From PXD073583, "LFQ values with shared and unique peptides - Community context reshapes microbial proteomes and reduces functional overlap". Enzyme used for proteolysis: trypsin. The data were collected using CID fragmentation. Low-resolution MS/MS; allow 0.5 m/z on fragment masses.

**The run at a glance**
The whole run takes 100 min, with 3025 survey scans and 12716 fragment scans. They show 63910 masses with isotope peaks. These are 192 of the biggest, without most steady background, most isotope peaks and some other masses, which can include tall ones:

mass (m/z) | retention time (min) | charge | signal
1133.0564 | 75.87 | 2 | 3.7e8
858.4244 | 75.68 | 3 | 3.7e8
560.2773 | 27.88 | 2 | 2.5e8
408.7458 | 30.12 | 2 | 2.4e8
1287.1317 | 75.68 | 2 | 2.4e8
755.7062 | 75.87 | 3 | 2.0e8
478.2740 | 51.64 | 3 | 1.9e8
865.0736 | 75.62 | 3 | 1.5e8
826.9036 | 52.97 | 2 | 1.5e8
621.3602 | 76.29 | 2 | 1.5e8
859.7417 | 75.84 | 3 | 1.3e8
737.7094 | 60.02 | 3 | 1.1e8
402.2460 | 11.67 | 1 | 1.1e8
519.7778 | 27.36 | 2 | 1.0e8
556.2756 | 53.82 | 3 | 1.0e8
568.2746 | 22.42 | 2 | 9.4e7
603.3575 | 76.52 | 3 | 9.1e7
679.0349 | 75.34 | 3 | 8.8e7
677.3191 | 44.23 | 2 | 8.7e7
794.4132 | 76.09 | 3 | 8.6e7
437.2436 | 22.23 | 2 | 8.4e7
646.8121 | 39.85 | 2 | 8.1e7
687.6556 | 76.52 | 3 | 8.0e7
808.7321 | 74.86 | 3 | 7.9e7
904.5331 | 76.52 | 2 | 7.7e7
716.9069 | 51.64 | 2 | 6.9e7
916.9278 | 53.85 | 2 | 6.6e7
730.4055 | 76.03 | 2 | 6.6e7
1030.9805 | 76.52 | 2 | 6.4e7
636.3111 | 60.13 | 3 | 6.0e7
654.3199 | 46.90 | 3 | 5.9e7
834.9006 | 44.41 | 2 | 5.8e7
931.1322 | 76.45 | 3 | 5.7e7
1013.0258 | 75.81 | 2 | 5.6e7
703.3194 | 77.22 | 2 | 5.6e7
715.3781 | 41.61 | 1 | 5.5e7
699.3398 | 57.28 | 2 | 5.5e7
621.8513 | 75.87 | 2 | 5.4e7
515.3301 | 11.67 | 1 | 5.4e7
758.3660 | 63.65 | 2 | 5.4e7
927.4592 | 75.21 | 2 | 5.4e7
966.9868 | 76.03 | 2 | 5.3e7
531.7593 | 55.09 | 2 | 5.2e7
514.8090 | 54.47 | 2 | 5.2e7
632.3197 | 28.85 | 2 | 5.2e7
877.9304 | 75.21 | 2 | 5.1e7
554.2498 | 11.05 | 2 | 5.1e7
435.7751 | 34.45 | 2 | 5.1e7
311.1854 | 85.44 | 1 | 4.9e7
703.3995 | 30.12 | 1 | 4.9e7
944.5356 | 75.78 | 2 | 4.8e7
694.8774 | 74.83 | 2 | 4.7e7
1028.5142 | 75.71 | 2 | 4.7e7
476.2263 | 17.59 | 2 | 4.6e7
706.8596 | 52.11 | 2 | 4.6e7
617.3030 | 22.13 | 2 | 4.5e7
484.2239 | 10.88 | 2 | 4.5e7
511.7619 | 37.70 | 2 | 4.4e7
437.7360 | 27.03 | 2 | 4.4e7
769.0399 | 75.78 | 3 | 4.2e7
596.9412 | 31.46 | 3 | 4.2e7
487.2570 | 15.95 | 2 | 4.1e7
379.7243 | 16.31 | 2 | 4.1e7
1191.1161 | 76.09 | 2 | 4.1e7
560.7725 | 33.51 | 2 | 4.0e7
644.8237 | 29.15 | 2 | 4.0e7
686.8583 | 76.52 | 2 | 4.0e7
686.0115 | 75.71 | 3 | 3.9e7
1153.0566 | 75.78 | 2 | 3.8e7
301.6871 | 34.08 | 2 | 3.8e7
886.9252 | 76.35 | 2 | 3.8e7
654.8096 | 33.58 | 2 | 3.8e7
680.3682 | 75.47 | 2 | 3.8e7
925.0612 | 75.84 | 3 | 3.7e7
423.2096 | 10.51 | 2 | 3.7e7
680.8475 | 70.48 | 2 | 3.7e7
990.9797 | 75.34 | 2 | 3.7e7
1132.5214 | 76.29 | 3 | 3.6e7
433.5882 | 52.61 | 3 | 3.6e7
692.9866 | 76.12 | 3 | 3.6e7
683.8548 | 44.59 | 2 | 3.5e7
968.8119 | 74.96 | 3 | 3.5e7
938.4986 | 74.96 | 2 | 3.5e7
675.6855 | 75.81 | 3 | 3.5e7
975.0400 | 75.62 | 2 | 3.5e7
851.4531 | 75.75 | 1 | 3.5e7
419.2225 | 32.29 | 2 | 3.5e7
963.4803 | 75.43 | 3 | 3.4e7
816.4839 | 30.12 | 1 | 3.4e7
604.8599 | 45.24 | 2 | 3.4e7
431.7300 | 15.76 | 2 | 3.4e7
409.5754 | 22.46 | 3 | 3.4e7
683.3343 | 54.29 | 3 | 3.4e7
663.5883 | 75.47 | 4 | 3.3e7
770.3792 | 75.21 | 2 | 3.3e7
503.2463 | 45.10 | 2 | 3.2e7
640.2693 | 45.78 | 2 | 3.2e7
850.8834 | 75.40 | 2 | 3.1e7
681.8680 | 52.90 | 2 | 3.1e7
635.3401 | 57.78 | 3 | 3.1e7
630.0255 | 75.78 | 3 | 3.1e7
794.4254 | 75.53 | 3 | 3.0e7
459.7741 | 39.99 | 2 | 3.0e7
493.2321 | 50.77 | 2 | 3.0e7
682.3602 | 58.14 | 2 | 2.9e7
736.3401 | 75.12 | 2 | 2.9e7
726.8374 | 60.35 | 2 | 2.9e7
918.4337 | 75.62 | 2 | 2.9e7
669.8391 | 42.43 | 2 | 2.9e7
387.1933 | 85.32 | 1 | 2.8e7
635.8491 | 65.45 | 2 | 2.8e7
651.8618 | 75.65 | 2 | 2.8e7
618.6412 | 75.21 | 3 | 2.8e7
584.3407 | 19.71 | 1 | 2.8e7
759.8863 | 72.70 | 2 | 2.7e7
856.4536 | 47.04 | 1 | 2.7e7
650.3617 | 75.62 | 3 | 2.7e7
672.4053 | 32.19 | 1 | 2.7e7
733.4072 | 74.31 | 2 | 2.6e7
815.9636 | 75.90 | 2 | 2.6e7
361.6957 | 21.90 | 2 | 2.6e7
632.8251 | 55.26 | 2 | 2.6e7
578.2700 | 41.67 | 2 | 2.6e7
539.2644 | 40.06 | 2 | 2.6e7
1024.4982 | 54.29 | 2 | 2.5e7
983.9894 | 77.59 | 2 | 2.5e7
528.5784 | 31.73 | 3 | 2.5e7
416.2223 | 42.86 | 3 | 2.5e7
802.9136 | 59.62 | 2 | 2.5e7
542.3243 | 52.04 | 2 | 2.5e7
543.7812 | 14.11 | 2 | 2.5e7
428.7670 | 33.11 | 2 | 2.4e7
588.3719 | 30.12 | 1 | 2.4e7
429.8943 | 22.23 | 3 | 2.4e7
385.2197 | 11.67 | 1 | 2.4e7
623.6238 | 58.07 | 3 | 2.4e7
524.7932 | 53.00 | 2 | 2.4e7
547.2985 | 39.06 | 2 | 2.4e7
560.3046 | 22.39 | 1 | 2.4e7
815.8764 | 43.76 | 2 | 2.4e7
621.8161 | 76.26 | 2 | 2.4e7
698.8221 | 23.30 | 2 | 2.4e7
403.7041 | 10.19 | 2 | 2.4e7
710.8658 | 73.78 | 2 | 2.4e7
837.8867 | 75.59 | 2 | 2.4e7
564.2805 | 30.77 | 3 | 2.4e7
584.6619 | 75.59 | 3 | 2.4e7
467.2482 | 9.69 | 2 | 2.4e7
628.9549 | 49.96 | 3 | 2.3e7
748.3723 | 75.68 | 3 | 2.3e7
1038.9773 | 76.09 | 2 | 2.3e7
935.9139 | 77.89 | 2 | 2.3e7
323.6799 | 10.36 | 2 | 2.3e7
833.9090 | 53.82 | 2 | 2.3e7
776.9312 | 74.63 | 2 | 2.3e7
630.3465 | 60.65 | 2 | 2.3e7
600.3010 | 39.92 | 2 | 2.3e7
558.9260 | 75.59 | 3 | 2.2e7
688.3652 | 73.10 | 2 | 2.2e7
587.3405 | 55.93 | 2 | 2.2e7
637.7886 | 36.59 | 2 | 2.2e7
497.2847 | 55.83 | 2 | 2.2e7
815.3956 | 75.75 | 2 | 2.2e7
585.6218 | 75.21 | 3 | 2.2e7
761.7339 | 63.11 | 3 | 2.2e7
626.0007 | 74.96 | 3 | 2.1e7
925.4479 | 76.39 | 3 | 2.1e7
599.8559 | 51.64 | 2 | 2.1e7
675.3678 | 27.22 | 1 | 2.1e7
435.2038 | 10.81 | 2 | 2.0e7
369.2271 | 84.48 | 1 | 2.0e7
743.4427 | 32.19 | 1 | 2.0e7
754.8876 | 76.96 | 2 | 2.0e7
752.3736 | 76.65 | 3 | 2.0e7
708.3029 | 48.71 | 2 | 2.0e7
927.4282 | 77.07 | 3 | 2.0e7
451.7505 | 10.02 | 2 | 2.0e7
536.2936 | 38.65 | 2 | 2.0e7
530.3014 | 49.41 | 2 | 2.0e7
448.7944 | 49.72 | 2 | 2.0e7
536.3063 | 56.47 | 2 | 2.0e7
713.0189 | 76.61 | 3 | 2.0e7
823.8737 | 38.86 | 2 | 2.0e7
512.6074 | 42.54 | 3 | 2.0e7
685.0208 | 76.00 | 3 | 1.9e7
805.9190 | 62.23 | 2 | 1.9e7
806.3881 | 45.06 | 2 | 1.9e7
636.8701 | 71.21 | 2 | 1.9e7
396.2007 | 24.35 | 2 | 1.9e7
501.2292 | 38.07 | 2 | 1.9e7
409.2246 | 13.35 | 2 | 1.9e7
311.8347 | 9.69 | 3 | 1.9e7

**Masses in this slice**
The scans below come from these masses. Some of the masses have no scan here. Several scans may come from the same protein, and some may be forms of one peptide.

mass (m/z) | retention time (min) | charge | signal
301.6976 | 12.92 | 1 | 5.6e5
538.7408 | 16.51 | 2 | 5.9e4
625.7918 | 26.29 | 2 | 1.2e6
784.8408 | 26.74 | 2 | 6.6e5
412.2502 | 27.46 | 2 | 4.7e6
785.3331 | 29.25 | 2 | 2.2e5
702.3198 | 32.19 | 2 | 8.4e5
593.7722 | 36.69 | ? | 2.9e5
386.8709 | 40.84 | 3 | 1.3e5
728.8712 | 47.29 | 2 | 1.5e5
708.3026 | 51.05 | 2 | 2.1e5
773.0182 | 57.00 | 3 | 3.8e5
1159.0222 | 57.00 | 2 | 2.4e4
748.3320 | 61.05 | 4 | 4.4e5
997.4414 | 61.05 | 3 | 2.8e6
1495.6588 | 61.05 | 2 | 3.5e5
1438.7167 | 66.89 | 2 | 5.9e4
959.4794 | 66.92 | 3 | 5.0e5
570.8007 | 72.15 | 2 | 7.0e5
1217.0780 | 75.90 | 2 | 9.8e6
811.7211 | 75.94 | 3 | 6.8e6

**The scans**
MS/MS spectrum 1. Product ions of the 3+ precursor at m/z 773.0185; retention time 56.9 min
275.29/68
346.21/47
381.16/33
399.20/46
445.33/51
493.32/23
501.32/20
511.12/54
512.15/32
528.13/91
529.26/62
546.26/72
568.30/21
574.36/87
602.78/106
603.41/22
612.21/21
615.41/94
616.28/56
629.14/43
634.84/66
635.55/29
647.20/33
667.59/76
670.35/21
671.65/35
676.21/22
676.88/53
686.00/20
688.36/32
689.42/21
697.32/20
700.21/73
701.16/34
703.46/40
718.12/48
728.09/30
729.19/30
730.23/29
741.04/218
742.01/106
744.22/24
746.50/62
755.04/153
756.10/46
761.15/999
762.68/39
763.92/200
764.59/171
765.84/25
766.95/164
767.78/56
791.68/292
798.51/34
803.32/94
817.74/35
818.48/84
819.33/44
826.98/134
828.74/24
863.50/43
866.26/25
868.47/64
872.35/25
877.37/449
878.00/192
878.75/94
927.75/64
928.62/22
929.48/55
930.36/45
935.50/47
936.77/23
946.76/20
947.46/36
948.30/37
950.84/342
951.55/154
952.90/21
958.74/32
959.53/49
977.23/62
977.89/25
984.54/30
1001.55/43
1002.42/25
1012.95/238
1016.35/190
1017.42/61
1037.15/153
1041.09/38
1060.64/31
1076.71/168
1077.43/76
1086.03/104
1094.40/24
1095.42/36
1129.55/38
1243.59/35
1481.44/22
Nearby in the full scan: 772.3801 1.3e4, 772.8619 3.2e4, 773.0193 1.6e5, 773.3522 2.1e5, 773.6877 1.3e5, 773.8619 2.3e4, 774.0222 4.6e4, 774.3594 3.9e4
Match: EDATFTATFEKEEDEEVAGAK
ID confidence: 99%
Alternative assignments: none
From: Listeria/Bacterioides repeat-containing protein (SAMN02745229_03511, A0A1M6DFM6, Butyrivibrio fibrisolvens)
Ions assigned:
* 275.29 = y3
* 346.21 = y4
* 445.33 = y5
* 574.36 = y6
* 703.46 = y7
* 818.48 = y8
* 947.46 = y9
* 1076.71 = y10
* 602.78 = y11 2+
* 667.59 = y12 2+
* 741.04 = y13 2+
* 791.68 = y14 2+
* 528.13 = y14 3+
* 826.98 = y15 2+
* 877.37 = y16 2+
* 950.84 = y17 2+
* 1001.55 = y18 2+
* 1037.15 = y19 2+
* 984.54 = b9
* 929.48 = y9-H2O
* 399.20 = b4-H2O
* 1012.95 = b18-H2O 2+

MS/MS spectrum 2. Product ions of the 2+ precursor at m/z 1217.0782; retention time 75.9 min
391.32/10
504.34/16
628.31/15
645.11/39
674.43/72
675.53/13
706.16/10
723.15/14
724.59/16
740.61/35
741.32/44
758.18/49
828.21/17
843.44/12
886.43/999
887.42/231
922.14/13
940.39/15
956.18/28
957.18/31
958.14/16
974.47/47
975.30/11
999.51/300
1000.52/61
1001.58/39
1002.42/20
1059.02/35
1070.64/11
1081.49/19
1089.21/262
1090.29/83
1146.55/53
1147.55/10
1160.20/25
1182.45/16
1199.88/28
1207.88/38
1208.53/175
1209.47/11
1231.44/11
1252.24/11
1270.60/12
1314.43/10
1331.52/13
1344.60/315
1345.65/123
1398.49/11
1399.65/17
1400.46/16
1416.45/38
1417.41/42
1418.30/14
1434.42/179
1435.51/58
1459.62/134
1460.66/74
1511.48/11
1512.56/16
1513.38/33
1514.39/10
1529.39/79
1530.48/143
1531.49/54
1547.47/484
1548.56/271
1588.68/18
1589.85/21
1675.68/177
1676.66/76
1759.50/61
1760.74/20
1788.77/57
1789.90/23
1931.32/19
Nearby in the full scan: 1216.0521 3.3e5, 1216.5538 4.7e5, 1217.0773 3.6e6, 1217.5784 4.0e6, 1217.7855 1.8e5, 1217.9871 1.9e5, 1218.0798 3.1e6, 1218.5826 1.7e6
Match: NSDDNVISEDPTFIPDGLLESR
ID confidence: 99%
Alternative assignments: none
From: Listeria/Bacterioides repeat-containing protein (SAMN02745229_03511, A0A1M6DFM6, Butyrivibrio fibrisolvens)
Ions assigned:
* 674.43 = y6
* 886.43 = y8
* 999.51 = y9
* 1146.55 = y10
* 1344.60 = y12
* 1459.62 = y13
* 1675.68 = y15
* 1788.77 = y16
* 1059.02 = y19 2+
* 1160.20 = y21 2+
* 645.11 = b6
* 758.18 = b7
* 974.47 = b9
* 1089.21 = b10
* 1434.42 = b13
* 1547.47 = b14
* 1759.50 = b16
* 741.32 = b7-NH3
* 956.18 = b9-H2O
* 957.18 = b9-NH3
* 1416.45 = b13-H2O
* 1417.41 = b13-NH3
* 1529.39 = b14-H2O
* 1530.48 = b14-NH3
* 1207.88 = p-H2O 2+
* 675.53 = y6 isotope
* 887.42 = y8 isotope
* 958.14 = b9-NH3 isotope
* 975.30 = b9 isotope
* 1000.52 = y9 isotope
* 1090.29 = b10 isotope
* 1147.55 = y10 isotope
* 1345.65 = y12 isotope
* 1418.30 = b13-NH3 isotope
* 1435.51 = b13 isotope
* 1460.66 = y13 isotope
* 1531.49 = b14-NH3 isotope
* 1548.56 = b14 isotope
* 1676.66 = y15 isotope
* 1789.90 = y16 isotope

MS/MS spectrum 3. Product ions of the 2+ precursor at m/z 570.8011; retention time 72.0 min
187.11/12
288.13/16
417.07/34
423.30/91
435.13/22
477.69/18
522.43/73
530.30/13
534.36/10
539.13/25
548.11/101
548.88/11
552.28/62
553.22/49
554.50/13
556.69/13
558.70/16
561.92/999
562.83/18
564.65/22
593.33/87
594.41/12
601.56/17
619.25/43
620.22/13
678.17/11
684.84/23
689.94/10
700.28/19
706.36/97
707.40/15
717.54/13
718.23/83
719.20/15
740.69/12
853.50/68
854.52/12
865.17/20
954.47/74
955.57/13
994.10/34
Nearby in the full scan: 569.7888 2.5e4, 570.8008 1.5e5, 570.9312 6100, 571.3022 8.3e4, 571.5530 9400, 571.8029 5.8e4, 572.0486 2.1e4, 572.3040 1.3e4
Match: DATFIAVFEK
ID confidence: 99%
Alternative assignments: none
From: Listeria/Bacterioides repeat-containing protein (SAMN02745229_03511, A0A1M6DFM6, Butyrivibrio fibrisolvens)
Ions assigned:
* 423.30 = y3
* 522.43 = y4
* 593.33 = y5
* 706.36 = y6
* 853.50 = y7
* 954.47 = y8
* 435.13 = b4
* 548.11 = b5
* 619.25 = b6
* 718.23 = b7
* 417.07 = b4-H2O
* 561.92 = p-H2O 2+
* 594.41 = y5 isotope
* 620.22 = b6 isotope
* 707.40 = y6 isotope
* 719.20 = b7 isotope
* 854.52 = y7 isotope
* 955.57 = y8 isotope

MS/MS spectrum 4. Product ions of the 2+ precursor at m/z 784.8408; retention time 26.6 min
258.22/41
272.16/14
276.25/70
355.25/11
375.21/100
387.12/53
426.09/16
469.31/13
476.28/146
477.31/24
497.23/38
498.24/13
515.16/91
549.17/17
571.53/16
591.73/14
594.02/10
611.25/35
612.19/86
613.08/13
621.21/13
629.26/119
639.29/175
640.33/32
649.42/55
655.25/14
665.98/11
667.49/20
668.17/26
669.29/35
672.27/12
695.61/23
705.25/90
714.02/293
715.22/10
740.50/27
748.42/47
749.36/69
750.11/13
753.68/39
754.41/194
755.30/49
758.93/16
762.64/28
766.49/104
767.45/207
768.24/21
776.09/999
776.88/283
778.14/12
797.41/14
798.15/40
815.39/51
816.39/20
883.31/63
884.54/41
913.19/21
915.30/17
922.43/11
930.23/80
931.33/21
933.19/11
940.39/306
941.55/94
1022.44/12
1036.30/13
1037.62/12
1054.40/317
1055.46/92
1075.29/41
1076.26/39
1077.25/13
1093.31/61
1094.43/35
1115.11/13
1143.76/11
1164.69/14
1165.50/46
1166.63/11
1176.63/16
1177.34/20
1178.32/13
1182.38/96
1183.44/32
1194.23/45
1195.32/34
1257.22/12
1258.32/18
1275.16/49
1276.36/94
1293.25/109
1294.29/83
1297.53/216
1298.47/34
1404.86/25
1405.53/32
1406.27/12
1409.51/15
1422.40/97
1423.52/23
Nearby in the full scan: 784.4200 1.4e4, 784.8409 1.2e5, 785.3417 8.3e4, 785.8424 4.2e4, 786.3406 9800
Match: AAEDQNGEDYTVEK
ID confidence: 99%
Alternative assignments: none
From: Listeria/Bacterioides repeat-containing protein (SAMN02745229_03511, A0A1M6DFM6, Butyrivibrio fibrisolvens)
Ions assigned:
* 276.25 = y2
* 375.21 = y3
* 476.28 = y4
* 639.29 = y5
* 754.41 = y6
* 883.31 = y7
* 940.39 = y8
* 1054.40 = y9
* 1182.38 = y10
* 1297.53 = y11
* 649.42 = y11 2+
* 714.02 = y12 2+
* 749.36 = y13 2+
* 387.12 = b4
* 515.16 = b5
* 629.26 = b6
* 815.39 = b8
* 930.23 = b9
* 1093.31 = b10
* 1422.40 = b13
* 1165.50 = y10-NH3
* 497.23 = b5-H2O
* 611.25 = b6-H2O
* 612.19 = b6-NH3
* 668.17 = b7-H2O
* 669.29 = b7-NH3
* 798.15 = b8-NH3
* 913.19 = b9-NH3
* 1075.29 = b10-H2O
* 1276.36 = b12-NH3
* 1405.53 = b13-NH3
* 776.09 = p-H2O 2+
* 477.31 = y4 isotope
* 613.08 = b6-NH3 isotope
* 640.33 = y5 isotope
* 755.30 = y6 isotope
* 816.39 = b8 isotope
* 931.33 = b9 isotope
* 941.55 = y8 isotope
* 1055.46 = y9 isotope
* 1094.43 = b10 isotope
* 1166.63 = y10-NH3 isotope
* 1183.44 = y10 isotope
* 1298.47 = y11 isotope
* 1423.52 = b13 isotope

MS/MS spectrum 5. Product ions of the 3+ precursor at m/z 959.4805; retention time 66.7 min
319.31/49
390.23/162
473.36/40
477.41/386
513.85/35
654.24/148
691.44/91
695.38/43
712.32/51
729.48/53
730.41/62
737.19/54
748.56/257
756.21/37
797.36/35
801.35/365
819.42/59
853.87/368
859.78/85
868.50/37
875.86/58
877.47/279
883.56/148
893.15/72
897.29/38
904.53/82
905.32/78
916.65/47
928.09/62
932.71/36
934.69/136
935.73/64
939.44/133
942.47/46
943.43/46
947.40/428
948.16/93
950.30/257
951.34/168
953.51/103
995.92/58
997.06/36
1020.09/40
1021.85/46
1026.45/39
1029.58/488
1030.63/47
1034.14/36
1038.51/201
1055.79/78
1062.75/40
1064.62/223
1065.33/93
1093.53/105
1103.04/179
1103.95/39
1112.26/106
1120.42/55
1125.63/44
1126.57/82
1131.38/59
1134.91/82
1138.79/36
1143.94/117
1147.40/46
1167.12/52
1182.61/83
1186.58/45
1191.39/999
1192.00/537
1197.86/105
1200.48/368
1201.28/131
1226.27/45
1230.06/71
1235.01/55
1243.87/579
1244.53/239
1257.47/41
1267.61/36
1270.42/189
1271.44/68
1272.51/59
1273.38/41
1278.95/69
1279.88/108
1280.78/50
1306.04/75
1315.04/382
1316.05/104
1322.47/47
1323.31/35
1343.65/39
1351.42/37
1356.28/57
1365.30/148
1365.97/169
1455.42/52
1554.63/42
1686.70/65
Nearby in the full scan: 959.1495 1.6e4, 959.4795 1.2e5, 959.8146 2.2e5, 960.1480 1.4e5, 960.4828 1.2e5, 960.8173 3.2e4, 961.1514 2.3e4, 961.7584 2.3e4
Match: IDAPEGAFPQGTTAVVTEASDAGTISAATK
ID confidence: 99%
Alternative assignments: none
From: Listeria/Bacterioides repeat-containing protein (SAMN02745229_03511, A0A1M6DFM6, Butyrivibrio fibrisolvens)
Ions assigned:
* 319.31 = y3
* 390.23 = y4
* 477.41 = y5
* 691.44 = y7
* 748.56 = y8
* 934.69 = y10
* 1038.51 = y22 2+
* 1112.26 = y23 2+
* 654.24 = b7
* 801.35 = b8
* 1026.45 = b10
* 893.15 = b18 2+
* 1029.58 = b21 2+
* 1065.33 = b22 2+
* 1093.53 = b23 2+
* 1143.94 = b24 2+
* 1200.48 = b25 2+
* 1243.87 = b26 2+
* 1279.88 = b27 2+
* 1315.04 = b28 2+
* 1365.97 = b29 2+
* 730.41 = y8-H2O
* 1267.61 = b13-H2O
* 1192.00 = b25-H2O 2+
* 953.51 = p-H2O 3+
* 935.73 = y10 isotope

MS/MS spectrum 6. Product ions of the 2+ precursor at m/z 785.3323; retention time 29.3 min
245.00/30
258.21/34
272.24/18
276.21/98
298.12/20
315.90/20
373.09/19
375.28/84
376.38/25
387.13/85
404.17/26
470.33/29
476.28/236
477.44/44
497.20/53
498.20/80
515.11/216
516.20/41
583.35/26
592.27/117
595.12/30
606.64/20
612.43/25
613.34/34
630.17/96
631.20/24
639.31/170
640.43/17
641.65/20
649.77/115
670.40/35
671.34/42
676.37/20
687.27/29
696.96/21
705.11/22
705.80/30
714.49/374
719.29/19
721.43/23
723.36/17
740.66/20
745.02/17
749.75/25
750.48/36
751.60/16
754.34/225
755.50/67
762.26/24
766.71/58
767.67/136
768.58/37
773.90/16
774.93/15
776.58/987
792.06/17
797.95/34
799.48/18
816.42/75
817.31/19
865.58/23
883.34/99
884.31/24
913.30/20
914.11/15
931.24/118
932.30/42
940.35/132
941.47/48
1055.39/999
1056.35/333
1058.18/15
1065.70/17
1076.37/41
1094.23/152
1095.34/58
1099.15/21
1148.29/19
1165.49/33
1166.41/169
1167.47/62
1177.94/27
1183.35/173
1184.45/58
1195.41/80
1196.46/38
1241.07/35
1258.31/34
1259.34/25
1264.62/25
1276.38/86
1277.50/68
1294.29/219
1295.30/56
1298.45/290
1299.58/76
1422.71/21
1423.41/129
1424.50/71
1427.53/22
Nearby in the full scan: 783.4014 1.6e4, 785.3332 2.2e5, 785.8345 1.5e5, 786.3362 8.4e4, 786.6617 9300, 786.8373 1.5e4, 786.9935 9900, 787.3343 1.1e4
Relative to scan 4, the neutral mass is about 0.98 Da heavier. The peaks in common include that scan's y4, y5, y6, y7, y8, y11 2+, y12 2+ and y13 2+.
Match: AAEDQN(+0.98)GEDYTVEK
ID confidence: 99%
Alternative assignments: none
From: Listeria/Bacterioides repeat-containing protein (SAMN02745229_03511, A0A1M6DFM6, Butyrivibrio fibrisolvens)
Ions assigned:
* 276.21 = y2
* 375.28 = y3
* 476.28 = y4
* 639.31 = y5
* 754.34 = y6
* 883.34 = y7
* 940.35 = y8
* 1055.39 = y9
* 1183.35 = y10
* 592.27 = y10 2+
* 1298.45 = y11
* 649.77 = y11 2+
* 1427.53 = y12
* 714.49 = y12 2+
* 749.75 = y13 2+
* 387.13 = b4
* 515.11 = b5
* 630.17 = b6
* 687.27 = b7
* 931.24 = b9
* 1094.23 = b10
* 1195.41 = b11
* 1423.41 = b13
* 1165.49 = y10-H2O
* 1166.41 = y10-NH3
* 497.20 = b5-H2O
* 498.20 = b5-NH3
* 1076.37 = b10-H2O
* 1276.38 = b12-H2O
* 776.58 = p-H2O 2+
* 376.38 = y3 isotope
* 477.44 = y4 isotope
* 516.20 = b5 isotope
* 631.20 = b6 isotope
* 640.43 = y5 isotope
* 755.50 = y6 isotope
* 884.31 = y7 isotope
* 932.30 = b9 isotope
* 941.47 = y8 isotope
* 1056.35 = y9 isotope
* 1095.34 = b10 isotope
* 1184.45 = y10 isotope
* 1196.46 = b11 isotope
* 1299.58 = y11 isotope
* 1424.50 = b13 isotope

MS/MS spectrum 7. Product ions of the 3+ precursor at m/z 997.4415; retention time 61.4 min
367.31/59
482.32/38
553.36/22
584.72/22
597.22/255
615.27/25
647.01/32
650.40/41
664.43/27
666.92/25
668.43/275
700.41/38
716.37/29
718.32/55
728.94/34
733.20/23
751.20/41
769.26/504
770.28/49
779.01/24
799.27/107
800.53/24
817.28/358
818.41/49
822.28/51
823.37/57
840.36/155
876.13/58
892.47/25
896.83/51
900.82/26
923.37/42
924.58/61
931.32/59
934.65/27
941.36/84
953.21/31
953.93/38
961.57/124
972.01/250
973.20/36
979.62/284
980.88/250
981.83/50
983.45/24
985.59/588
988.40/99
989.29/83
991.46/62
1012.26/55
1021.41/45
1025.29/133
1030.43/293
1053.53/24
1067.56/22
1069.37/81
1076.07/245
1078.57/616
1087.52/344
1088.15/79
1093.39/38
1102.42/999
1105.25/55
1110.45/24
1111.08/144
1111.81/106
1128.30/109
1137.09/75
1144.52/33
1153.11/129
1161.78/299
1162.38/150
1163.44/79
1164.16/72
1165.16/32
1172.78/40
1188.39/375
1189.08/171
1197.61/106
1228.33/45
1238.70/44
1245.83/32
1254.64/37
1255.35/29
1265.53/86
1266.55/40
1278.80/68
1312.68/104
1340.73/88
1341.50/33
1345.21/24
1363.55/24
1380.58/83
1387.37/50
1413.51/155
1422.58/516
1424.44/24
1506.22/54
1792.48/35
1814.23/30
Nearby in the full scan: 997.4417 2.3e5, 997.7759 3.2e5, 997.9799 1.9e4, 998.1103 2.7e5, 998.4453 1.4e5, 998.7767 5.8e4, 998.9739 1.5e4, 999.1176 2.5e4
Match: VSTETEAVNVNDDEAAFEGATATADDGYK
ID confidence: 99%
Alternative assignments: none
From: Listeria/Bacterioides repeat-containing protein (SAMN02745229_03511, A0A1M6DFM6, Butyrivibrio fibrisolvens)
Ions assigned:
* 482.32 = y4
* 597.22 = y5
* 668.43 = y6
* 769.26 = y7
* 840.36 = y8
* 941.36 = y9
* 1069.37 = y11
* 1087.52 = y21 2+
* 1137.09 = y22 2+
* 718.32 = b7
* 817.28 = b8
* 931.32 = b9
* 1144.52 = b11
* 896.83 = b17 2+
* 961.57 = b18 2+
* 1025.29 = b20 2+
* 1076.07 = b21 2+
* 1111.81 = b22 2+
* 1161.78 = b23 2+
* 1197.61 = b24 2+
* 1312.68 = b26 2+
* 1422.58 = b28 2+
* 822.28 = y8-H2O
* 923.37 = y9-H2O
* 972.01 = y19-H2O 2+
* 1078.57 = y21-H2O 2+
* 799.27 = b8-H2O
* 1102.42 = b22-H2O 2+
* 1153.11 = b23-H2O 2+
* 1188.39 = b24-H2O 2+
* 1413.51 = b28-H2O 2+
* 980.88 = y19 2+ or b19-H2O 2+
* 1030.43 = b10 or y20 2+
* 770.28 = y7 isotope
* 818.41 = b8 isotope

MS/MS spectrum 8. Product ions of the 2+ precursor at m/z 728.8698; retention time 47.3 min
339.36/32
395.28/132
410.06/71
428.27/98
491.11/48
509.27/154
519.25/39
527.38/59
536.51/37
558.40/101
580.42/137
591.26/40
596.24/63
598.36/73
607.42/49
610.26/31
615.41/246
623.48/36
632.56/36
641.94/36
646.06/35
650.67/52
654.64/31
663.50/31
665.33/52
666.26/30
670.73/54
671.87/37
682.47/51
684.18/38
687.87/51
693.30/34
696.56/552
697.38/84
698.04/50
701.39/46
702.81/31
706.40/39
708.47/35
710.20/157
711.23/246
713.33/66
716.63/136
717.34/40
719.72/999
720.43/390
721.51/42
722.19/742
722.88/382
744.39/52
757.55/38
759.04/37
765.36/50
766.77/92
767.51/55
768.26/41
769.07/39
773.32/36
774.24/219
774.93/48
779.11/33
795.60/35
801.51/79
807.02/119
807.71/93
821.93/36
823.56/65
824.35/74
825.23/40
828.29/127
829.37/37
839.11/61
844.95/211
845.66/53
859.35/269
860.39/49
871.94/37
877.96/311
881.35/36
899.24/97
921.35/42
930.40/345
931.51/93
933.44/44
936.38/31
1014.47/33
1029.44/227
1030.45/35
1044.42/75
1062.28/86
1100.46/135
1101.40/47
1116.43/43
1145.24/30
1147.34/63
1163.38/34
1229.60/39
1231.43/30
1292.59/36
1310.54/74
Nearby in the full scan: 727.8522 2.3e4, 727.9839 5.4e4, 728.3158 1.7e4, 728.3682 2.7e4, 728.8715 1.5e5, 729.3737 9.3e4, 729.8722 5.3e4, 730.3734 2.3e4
Match: VGTVAVADEGYTFK
ID confidence: 99%
Alternative assignments: none
From: Listeria/Bacterioides repeat-containing protein (SAMN02745229_03511, A0A1M6DFM6, Butyrivibrio fibrisolvens)
Ions assigned:
* 395.28 = y3
* 558.40 = y4
* 615.41 = y5
* 744.39 = y6
* 859.35 = y7
* 930.40 = y8
* 1029.44 = y9
* 1100.46 = y10
* 428.27 = b5
* 527.38 = b6
* 713.33 = b8
* 899.24 = b10
* 1062.28 = b11
* 1310.54 = b13
* 509.27 = b6-H2O
* 580.42 = b7-H2O
* 824.35 = b9-H2O
* 881.35 = b10-H2O
* 1044.42 = b11-H2O
* 1292.59 = b13-H2O
* 719.72 = p-H2O 2+
* 825.23 = b9-H2O isotope
* 860.39 = y7 isotope
* 931.51 = y8 isotope
* 1030.45 = y9 isotope
* 1101.40 = y10 isotope

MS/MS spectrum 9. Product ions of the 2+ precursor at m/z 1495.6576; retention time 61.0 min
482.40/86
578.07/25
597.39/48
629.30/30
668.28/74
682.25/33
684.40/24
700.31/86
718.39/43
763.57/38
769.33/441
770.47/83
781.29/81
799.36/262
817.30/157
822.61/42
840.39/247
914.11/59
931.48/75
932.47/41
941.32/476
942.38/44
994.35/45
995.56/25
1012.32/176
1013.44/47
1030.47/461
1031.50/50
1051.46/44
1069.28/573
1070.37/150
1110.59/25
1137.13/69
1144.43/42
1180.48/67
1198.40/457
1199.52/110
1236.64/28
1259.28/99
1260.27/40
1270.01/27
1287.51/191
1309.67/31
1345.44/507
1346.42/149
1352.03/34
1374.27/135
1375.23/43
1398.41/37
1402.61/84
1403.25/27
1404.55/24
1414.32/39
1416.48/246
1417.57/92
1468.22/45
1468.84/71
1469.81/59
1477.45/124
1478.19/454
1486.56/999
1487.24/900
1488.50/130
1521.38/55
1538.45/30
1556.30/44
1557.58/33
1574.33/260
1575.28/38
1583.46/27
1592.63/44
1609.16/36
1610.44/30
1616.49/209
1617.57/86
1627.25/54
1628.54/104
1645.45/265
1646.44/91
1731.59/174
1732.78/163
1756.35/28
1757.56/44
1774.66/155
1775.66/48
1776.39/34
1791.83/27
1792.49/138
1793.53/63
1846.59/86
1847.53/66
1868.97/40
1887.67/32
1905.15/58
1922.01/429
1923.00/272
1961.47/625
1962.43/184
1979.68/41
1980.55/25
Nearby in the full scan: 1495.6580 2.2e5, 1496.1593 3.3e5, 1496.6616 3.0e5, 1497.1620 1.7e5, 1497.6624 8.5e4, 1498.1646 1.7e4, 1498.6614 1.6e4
The same neutral mass as scan 7, in a different charge state and at about the same time. The peaks in common include that scan's b8, b9, b11, y6, y7, y8, y9 and y11.
Match: VSTETEAVNVNDDEAAFEGATATADDGYK
ID confidence: 99%
Alternative assignments: none
From: Listeria/Bacterioides repeat-containing protein (SAMN02745229_03511, A0A1M6DFM6, Butyrivibrio fibrisolvens)
Ions assigned:
* 668.28 = y6
* 769.33 = y7
* 840.39 = y8
* 941.32 = y9
* 1069.28 = y11
* 1198.40 = y12
* 1345.44 = y13
* 1416.48 = y14
* 1616.49 = y16
* 1731.59 = y17
* 1846.59 = y18
* 1287.51 = y25 2+
* 1352.03 = y26 2+
* 1402.61 = y27 2+
* 718.39 = b7
* 817.30 = b8
* 931.48 = b9
* 1030.47 = b10
* 1144.43 = b11
* 1259.28 = b12
* 1374.27 = b13
* 1574.33 = b15
* 1645.45 = b16
* 1792.49 = b17
* 994.35 = y10-H2O
* 1051.46 = y11-H2O
* 1180.48 = y12-H2O
* 1398.41 = y14-H2O
* 629.30 = b6-H2O
* 700.31 = b7-H2O
* 799.36 = b8-H2O
* 1557.58 = b15-NH3
* 1628.54 = b16-NH3
* 1774.66 = b17-H2O
* 1012.32 = y10 or b10-H2O
* 1486.56 = p-H2O 2+
* 770.47 = y7 isotope
* 932.47 = b9 isotope
* 942.38 = y9 isotope
* 1031.50 = b10 isotope
* 1070.37 = y11 isotope
* 1199.52 = y12 isotope
* 1260.27 = b12 isotope
* 1375.23 = b13 isotope
* 1417.57 = y14 isotope
* 1575.28 = b15 isotope
* 1617.57 = y16 isotope
* 1646.44 = b16 isotope
* 1732.78 = y17 isotope
* 1793.53 = b17 isotope
* 1847.53 = y18 isotope

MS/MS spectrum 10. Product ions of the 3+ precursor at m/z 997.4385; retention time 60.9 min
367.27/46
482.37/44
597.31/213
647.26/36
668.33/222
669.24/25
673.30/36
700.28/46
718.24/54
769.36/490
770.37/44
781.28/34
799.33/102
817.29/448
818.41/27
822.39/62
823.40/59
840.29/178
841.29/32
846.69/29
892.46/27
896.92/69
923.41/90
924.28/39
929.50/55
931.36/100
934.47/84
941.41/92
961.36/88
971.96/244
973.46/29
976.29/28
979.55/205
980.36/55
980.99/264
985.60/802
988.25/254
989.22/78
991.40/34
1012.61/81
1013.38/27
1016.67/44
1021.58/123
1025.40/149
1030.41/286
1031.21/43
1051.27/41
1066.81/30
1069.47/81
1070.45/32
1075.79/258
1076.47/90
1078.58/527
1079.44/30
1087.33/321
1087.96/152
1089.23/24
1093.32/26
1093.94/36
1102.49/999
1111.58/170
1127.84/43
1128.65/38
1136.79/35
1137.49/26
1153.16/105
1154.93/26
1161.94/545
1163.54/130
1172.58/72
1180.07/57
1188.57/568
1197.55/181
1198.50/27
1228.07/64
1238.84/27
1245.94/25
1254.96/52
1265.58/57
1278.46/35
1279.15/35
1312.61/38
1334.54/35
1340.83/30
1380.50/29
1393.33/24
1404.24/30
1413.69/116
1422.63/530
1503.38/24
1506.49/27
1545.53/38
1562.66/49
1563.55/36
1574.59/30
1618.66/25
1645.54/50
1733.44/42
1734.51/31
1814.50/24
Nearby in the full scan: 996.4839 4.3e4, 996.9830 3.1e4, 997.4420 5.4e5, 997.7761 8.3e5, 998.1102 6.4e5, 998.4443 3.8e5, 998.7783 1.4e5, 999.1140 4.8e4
The same neutral mass as scan 9, in a different charge state and at about the same time. Shared peaks include that scan's b8, b9, b15, y6, y7, y8, y9 and y11.
Match: VSTETEAVNVNDDEAAFEGATATADDGYK
ID confidence: 99%
Alternative assignments: none
From: Listeria/Bacterioides repeat-containing protein (SAMN02745229_03511, A0A1M6DFM6, Butyrivibrio fibrisolvens)
Ions assigned:
* 367.27 = y3
* 482.37 = y4
* 597.31 = y5
* 668.33 = y6
* 769.36 = y7
* 840.29 = y8
* 941.41 = y9
* 1069.47 = y11
* 1087.33 = y21 2+
* 1172.58 = y23 2+
* 647.26 = b6
* 718.24 = b7
* 817.29 = b8
* 931.36 = b9
* 1574.59 = b15
* 896.92 = b17 2+
* 961.36 = b18 2+
* 1025.40 = b20 2+
* 1075.79 = b21 2+
* 1111.58 = b22 2+
* 1161.94 = b23 2+
* 1197.55 = b24 2+
* 1312.61 = b26 2+
* 1422.63 = b28 2+
* 822.39 = y8-H2O
* 923.41 = y9-H2O
* 971.96 = y19-H2O 2+
* 1021.58 = y20-H2O 2+
* 1078.58 = y21-H2O 2+
* 1163.54 = y23-H2O 2+
* 799.33 = b8-H2O
* 1102.49 = b22-H2O 2+
* 1153.16 = b23-H2O 2+
* 1188.57 = b24-H2O 2+
* 1413.69 = b28-H2O 2+
* 980.99 = y19 2+ or b19-H2O 2+
* 1012.61 = y10 or b10-H2O
* 1030.41 = b10 or y20 2+
* 669.24 = y6 isotope
* 770.37 = y7 isotope
* 818.41 = b8 isotope
* 841.29 = y8 isotope
* 924.28 = y9-H2O isotope
* 1070.45 = y11 isotope

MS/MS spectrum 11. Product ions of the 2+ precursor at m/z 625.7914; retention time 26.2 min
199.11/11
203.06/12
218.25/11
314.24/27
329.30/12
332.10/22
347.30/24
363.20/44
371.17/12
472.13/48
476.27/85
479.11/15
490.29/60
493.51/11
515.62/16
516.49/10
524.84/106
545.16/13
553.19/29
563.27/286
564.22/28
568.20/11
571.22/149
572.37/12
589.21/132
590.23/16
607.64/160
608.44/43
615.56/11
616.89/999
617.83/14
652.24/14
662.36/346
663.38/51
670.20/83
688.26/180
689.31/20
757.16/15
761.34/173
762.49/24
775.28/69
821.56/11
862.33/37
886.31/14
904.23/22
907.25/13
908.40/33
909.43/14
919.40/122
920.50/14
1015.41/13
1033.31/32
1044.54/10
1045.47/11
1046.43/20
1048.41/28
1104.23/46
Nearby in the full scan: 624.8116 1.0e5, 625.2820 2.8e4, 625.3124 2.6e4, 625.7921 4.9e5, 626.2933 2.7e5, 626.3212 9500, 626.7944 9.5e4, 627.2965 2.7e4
Match: DSEGTVVSEEAK
ID confidence: 99%
Alternative assignments: none
From: Listeria/Bacterioides repeat-containing protein (SAMN02745229_03511, A0A1M6DFM6, Butyrivibrio fibrisolvens)
Ions assigned:
* 347.30 = y3
* 476.27 = y4
* 563.27 = y5
* 662.36 = y6
* 761.34 = y7
* 862.33 = y8
* 919.40 = y9
* 1048.41 = y10
* 524.84 = y10 2+
* 332.10 = b3
* 490.29 = b5
* 589.21 = b6
* 688.26 = b7
* 775.28 = b8
* 904.23 = b9
* 1033.31 = b10
* 1104.23 = b11
* 314.24 = b3-H2O
* 472.13 = b5-H2O
* 571.22 = b6-H2O
* 670.20 = b7-H2O
* 616.89 = p-H2O 2+
* 564.22 = y5 isotope
* 572.37 = b6-H2O isotope
* 590.23 = b6 isotope
* 663.38 = y6 isotope
* 689.31 = b7 isotope
* 762.49 = y7 isotope
* 920.50 = y9 isotope

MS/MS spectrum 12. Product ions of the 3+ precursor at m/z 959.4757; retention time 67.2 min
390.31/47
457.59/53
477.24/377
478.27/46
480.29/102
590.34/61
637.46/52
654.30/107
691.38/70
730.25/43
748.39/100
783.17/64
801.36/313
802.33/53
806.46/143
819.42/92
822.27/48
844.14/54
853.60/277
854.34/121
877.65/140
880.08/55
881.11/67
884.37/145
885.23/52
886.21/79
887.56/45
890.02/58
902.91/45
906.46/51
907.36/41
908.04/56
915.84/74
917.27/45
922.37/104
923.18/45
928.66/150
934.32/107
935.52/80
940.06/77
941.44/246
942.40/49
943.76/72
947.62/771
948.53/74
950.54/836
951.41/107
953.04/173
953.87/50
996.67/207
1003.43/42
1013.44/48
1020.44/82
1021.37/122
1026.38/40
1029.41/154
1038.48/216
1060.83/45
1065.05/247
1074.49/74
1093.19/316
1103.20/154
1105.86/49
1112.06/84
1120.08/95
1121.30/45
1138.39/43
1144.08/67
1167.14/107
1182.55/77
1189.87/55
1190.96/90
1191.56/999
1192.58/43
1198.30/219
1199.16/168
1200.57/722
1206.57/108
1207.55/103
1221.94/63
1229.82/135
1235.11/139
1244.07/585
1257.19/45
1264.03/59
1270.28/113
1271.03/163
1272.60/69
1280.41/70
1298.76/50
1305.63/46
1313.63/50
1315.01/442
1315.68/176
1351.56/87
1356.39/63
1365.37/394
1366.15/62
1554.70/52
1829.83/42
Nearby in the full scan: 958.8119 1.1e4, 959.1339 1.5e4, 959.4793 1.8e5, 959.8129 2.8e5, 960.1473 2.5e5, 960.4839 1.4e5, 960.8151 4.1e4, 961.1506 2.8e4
Same precursor as scan 5. Recurring here: scan 5's b28 2+, y4, y5, y7, y8, y10, y22 2+ and y23 2+.
Match: IDAPEGAFPQGTTAVVTEASDAGTISAATK
ID confidence: 90%
Alternative assignments: none
From: Listeria/Bacterioides repeat-containing protein (SAMN02745229_03511, A0A1M6DFM6, Butyrivibrio fibrisolvens)
Ions assigned:
* 390.31 = y4
* 477.24 = y5
* 590.34 = y6
* 691.38 = y7
* 748.39 = y8
* 819.42 = y9
* 934.32 = y10
* 1021.37 = y11
* 1038.48 = y22 2+
* 1112.06 = y23 2+
* 654.30 = b7
* 801.36 = b8
* 1026.38 = b10
* 1554.70 = b16
* 928.66 = b19 2+
* 1065.05 = b22 2+
* 1093.19 = b23 2+
* 1144.08 = b24 2+
* 1200.57 = b25 2+
* 1244.07 = b26 2+
* 1315.01 = b28 2+
* 1365.37 = b29 2+
* 1003.43 = y11-H2O
* 1074.49 = y12-H2O
* 1305.63 = y14-NH3
* 1103.20 = y23-H2O 2+
* 1167.14 = y25-H2O 2+
* 1020.44 = b21-H2O 2+
* 1191.56 = b25-H2O 2+
* 1235.11 = b26-H2O 2+
* 1029.41 = b21 2+ or y22-H2O 2+
* 478.27 = y5 isotope
* 802.33 = b8 isotope

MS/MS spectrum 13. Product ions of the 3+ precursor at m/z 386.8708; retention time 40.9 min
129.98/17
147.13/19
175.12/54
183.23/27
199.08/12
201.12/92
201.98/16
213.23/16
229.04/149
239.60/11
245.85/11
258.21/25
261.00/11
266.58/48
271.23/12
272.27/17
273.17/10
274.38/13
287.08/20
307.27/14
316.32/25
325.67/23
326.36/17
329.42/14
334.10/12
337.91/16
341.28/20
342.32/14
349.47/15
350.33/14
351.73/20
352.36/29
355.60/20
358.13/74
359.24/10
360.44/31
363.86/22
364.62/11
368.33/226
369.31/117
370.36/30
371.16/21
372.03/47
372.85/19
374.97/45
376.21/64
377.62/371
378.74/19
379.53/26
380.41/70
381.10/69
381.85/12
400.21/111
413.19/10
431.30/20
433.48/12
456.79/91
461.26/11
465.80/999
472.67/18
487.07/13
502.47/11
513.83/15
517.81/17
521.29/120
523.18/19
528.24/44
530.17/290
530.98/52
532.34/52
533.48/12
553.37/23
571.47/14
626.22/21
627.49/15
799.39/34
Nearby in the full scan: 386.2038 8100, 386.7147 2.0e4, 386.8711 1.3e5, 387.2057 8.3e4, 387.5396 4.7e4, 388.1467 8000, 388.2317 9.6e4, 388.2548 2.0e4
Match: VEMPAVTFHK
ID confidence: 99%
Alternative assignments: none
From: Listeria/Bacterioides repeat-containing protein (SAMN02745229_03511, A0A1M6DFM6, Butyrivibrio fibrisolvens)
Ions assigned:
* 532.34 = y4
* 266.58 = y4 2+
* 316.32 = y5 2+
* 799.39 = y7
* 400.21 = y7 2+
* 465.80 = y8 2+
* 530.17 = y9 2+
* 229.04 = b2
* 528.24 = b5
* 456.79 = y8-H2O 2+
* 521.29 = y9-H2O 2+
* 201.12 = a2
* 533.48 = y4 isotope

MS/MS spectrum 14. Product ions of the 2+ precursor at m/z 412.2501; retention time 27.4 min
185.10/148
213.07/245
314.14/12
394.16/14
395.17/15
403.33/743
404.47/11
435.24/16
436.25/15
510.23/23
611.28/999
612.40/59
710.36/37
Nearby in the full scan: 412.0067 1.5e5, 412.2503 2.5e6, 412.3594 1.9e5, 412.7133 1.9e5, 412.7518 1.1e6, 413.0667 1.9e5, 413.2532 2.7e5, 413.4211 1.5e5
Match: IVTVTYK
ID confidence: 80%
Alternative assignments: none
From: Listeria/Bacterioides repeat-containing protein (SAMN02745229_03511, A0A1M6DFM6, Butyrivibrio fibrisolvens), if the peptide is right
Ions assigned:
* 510.23 = y4
* 611.28 = y5
* 710.36 = y6
* 213.07 = b2
* 314.14 = b3
* 394.16 = y3-NH3
* 395.17 = b4-H2O
* 185.10 = a2
* 403.33 = p-H2O 2+
* 612.40 = y5 isotope

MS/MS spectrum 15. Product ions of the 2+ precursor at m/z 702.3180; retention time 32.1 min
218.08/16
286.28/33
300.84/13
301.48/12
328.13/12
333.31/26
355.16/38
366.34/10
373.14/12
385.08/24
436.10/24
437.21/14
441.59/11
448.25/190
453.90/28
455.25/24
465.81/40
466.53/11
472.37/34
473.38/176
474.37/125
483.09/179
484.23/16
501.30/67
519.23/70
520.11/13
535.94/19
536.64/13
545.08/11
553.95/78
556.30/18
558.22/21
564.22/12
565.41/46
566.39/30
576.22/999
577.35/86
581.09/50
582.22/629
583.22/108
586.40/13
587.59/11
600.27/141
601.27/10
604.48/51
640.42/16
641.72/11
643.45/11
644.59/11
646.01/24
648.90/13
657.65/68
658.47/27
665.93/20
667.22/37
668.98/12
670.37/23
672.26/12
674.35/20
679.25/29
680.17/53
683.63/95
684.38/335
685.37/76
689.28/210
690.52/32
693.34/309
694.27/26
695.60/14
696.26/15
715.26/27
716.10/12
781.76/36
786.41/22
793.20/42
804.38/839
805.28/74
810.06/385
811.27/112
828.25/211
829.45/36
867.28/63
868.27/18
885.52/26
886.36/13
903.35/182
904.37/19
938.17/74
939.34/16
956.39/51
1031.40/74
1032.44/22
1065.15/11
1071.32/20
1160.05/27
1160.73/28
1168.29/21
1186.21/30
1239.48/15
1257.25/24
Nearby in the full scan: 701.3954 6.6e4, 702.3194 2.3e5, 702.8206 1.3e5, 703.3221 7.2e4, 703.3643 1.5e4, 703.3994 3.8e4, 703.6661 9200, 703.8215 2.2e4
Match: ENEQVDIGADDAK
ID confidence: 99%
Alternative assignments: none
From: Listeria/Bacterioides repeat-containing protein (SAMN02745229_03511, A0A1M6DFM6, Butyrivibrio fibrisolvens)
Ions assigned:
* 448.25 = y4
* 519.23 = y5
* 576.22 = y6
* 689.28 = y7
* 804.38 = y8
* 903.35 = y9
* 1031.40 = y10
* 600.27 = b5
* 715.26 = b6
* 828.25 = b7
* 956.39 = b9
* 1071.32 = b10
* 558.22 = y6-H2O
* 786.41 = y8-H2O
* 355.16 = b3-H2O
* 483.09 = b4-H2O
* 582.22 = b5-H2O
* 867.28 = b8-H2O
* 693.34 = p-H2O 2+
* 484.23 = b4-H2O isotope
* 520.11 = y5 isotope
* 577.35 = y6 isotope
* 601.27 = b5 isotope
* 716.10 = b6 isotope
* 805.28 = y8 isotope
* 829.45 = b7 isotope
* 904.37 = y9 isotope
* 1032.44 = y10 isotope

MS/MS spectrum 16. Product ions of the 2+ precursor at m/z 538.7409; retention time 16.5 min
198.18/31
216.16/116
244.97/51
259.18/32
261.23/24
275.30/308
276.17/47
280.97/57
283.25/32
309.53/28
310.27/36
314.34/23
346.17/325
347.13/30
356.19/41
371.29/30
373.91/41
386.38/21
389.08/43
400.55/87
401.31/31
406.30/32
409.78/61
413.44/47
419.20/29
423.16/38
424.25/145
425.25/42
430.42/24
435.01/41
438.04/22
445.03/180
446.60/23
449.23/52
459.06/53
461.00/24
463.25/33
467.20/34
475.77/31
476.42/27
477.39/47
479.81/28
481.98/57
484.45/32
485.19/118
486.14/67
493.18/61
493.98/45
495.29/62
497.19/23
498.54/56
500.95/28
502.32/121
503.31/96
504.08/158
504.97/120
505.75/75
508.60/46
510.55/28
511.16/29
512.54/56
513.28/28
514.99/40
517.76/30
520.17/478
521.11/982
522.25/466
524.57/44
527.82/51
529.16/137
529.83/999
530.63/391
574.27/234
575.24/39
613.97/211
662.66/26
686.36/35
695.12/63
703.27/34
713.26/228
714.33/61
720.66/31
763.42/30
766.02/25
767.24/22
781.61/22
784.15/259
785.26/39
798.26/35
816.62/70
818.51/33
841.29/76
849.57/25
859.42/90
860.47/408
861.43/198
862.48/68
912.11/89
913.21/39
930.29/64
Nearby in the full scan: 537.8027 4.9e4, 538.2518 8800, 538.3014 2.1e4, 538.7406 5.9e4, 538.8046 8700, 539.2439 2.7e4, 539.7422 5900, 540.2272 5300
Relative to scan 1, this peptide measures about 1240.57 Da lighter. The peaks in common include scan 1's y3, y6 and y8.
Match: EEDEEVAGAK
ID confidence: 99%
Alternative assignments: none
From: Listeria/Bacterioides repeat-containing protein (SAMN02745229_03511, A0A1M6DFM6, Butyrivibrio fibrisolvens)
Ions assigned:
* 275.30 = y3
* 574.27 = y6
* 818.51 = y8
* 259.18 = b2
* 859.42 = b8
* 356.19 = b3-H2O
* 485.19 = b4-H2O
* 713.26 = b6-H2O
* 784.15 = b7-H2O
* 346.17 = y4 or a3
* 529.83 = p-H2O 2+
* 575.24 = y6 isotope
* 714.33 = b6-H2O isotope
* 785.26 = b7-H2O isotope

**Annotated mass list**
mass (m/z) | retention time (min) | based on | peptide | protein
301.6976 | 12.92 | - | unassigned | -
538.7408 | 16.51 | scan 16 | EEDEEVAGAK | Listeria/Bacterioides repeat-containing protein (A0A1M6DFM6)
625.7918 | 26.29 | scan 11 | DSEGTVVSEEAK | Listeria/Bacterioides repeat-containing protein (A0A1M6DFM6)
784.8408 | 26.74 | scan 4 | AAEDQNGEDYTVEK | Listeria/Bacterioides repeat-containing protein (A0A1M6DFM6)
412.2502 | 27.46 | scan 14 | IVTVTYK (uncertain) | Listeria/Bacterioides repeat-containing protein (A0A1M6DFM6), if the peptide is right
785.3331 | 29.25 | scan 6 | AAEDQN(+0.98)GEDYTVEK | Listeria/Bacterioides repeat-containing protein (A0A1M6DFM6)
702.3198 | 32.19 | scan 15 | ENEQVDIGADDAK | Listeria/Bacterioides repeat-containing protein (A0A1M6DFM6)
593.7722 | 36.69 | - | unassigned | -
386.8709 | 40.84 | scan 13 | VEMPAVTFHK | Listeria/Bacterioides repeat-containing protein (A0A1M6DFM6)
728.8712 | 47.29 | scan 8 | VGTVAVADEGYTFK | Listeria/Bacterioides repeat-containing protein (A0A1M6DFM6)
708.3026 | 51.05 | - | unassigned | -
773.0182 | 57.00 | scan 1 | EDATFTATFEKEEDEEVAGAK | Listeria/Bacterioides repeat-containing protein (A0A1M6DFM6)
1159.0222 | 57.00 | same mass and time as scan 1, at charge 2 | EDATFTATFEKEEDEEVAGAK | Listeria/Bacterioides repeat-containing protein (A0A1M6DFM6)
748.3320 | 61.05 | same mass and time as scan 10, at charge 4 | VSTETEAVNVNDDEAAFEGATATADDGYK | Listeria/Bacterioides repeat-containing protein (A0A1M6DFM6)
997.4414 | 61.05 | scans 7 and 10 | VSTETEAVNVNDDEAAFEGATATADDGYK | Listeria/Bacterioides repeat-containing protein (A0A1M6DFM6)
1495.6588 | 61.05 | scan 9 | VSTETEAVNVNDDEAAFEGATATADDGYK | Listeria/Bacterioides repeat-containing protein (A0A1M6DFM6)
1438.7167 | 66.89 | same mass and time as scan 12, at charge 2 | IDAPEGAFPQGTTAVVTEASDAGTISAATK | Listeria/Bacterioides repeat-containing protein (A0A1M6DFM6)
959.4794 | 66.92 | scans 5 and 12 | IDAPEGAFPQGTTAVVTEASDAGTISAATK | Listeria/Bacterioides repeat-containing protein (A0A1M6DFM6)
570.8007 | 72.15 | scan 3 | DATFIAVFEK | Listeria/Bacterioides repeat-containing protein (A0A1M6DFM6)
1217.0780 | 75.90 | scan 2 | NSDDNVISEDPTFIPDGLLESR | Listeria/Bacterioides repeat-containing protein (A0A1M6DFM6)
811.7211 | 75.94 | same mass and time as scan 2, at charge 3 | NSDDNVISEDPTFIPDGLLESR | Listeria/Bacterioides repeat-containing protein (A0A1M6DFM6)

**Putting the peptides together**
- Scans 1, 2, 3, 4, 5, 6, 7, 8, 9, 10, 11, 12, 13, 15 and 16: 11 peptides of Listeria/Bacterioides repeat-containing protein (SAMN02745229_03511, A0A1M6DFM6, Butyrivibrio fibrisolvens). These scans cover residues 175-188, 192-213, 262-290, 315-335, 352-364, 383-394, 403-422 and 431-474 of its 1639 residues. Scan 14 may belong here too.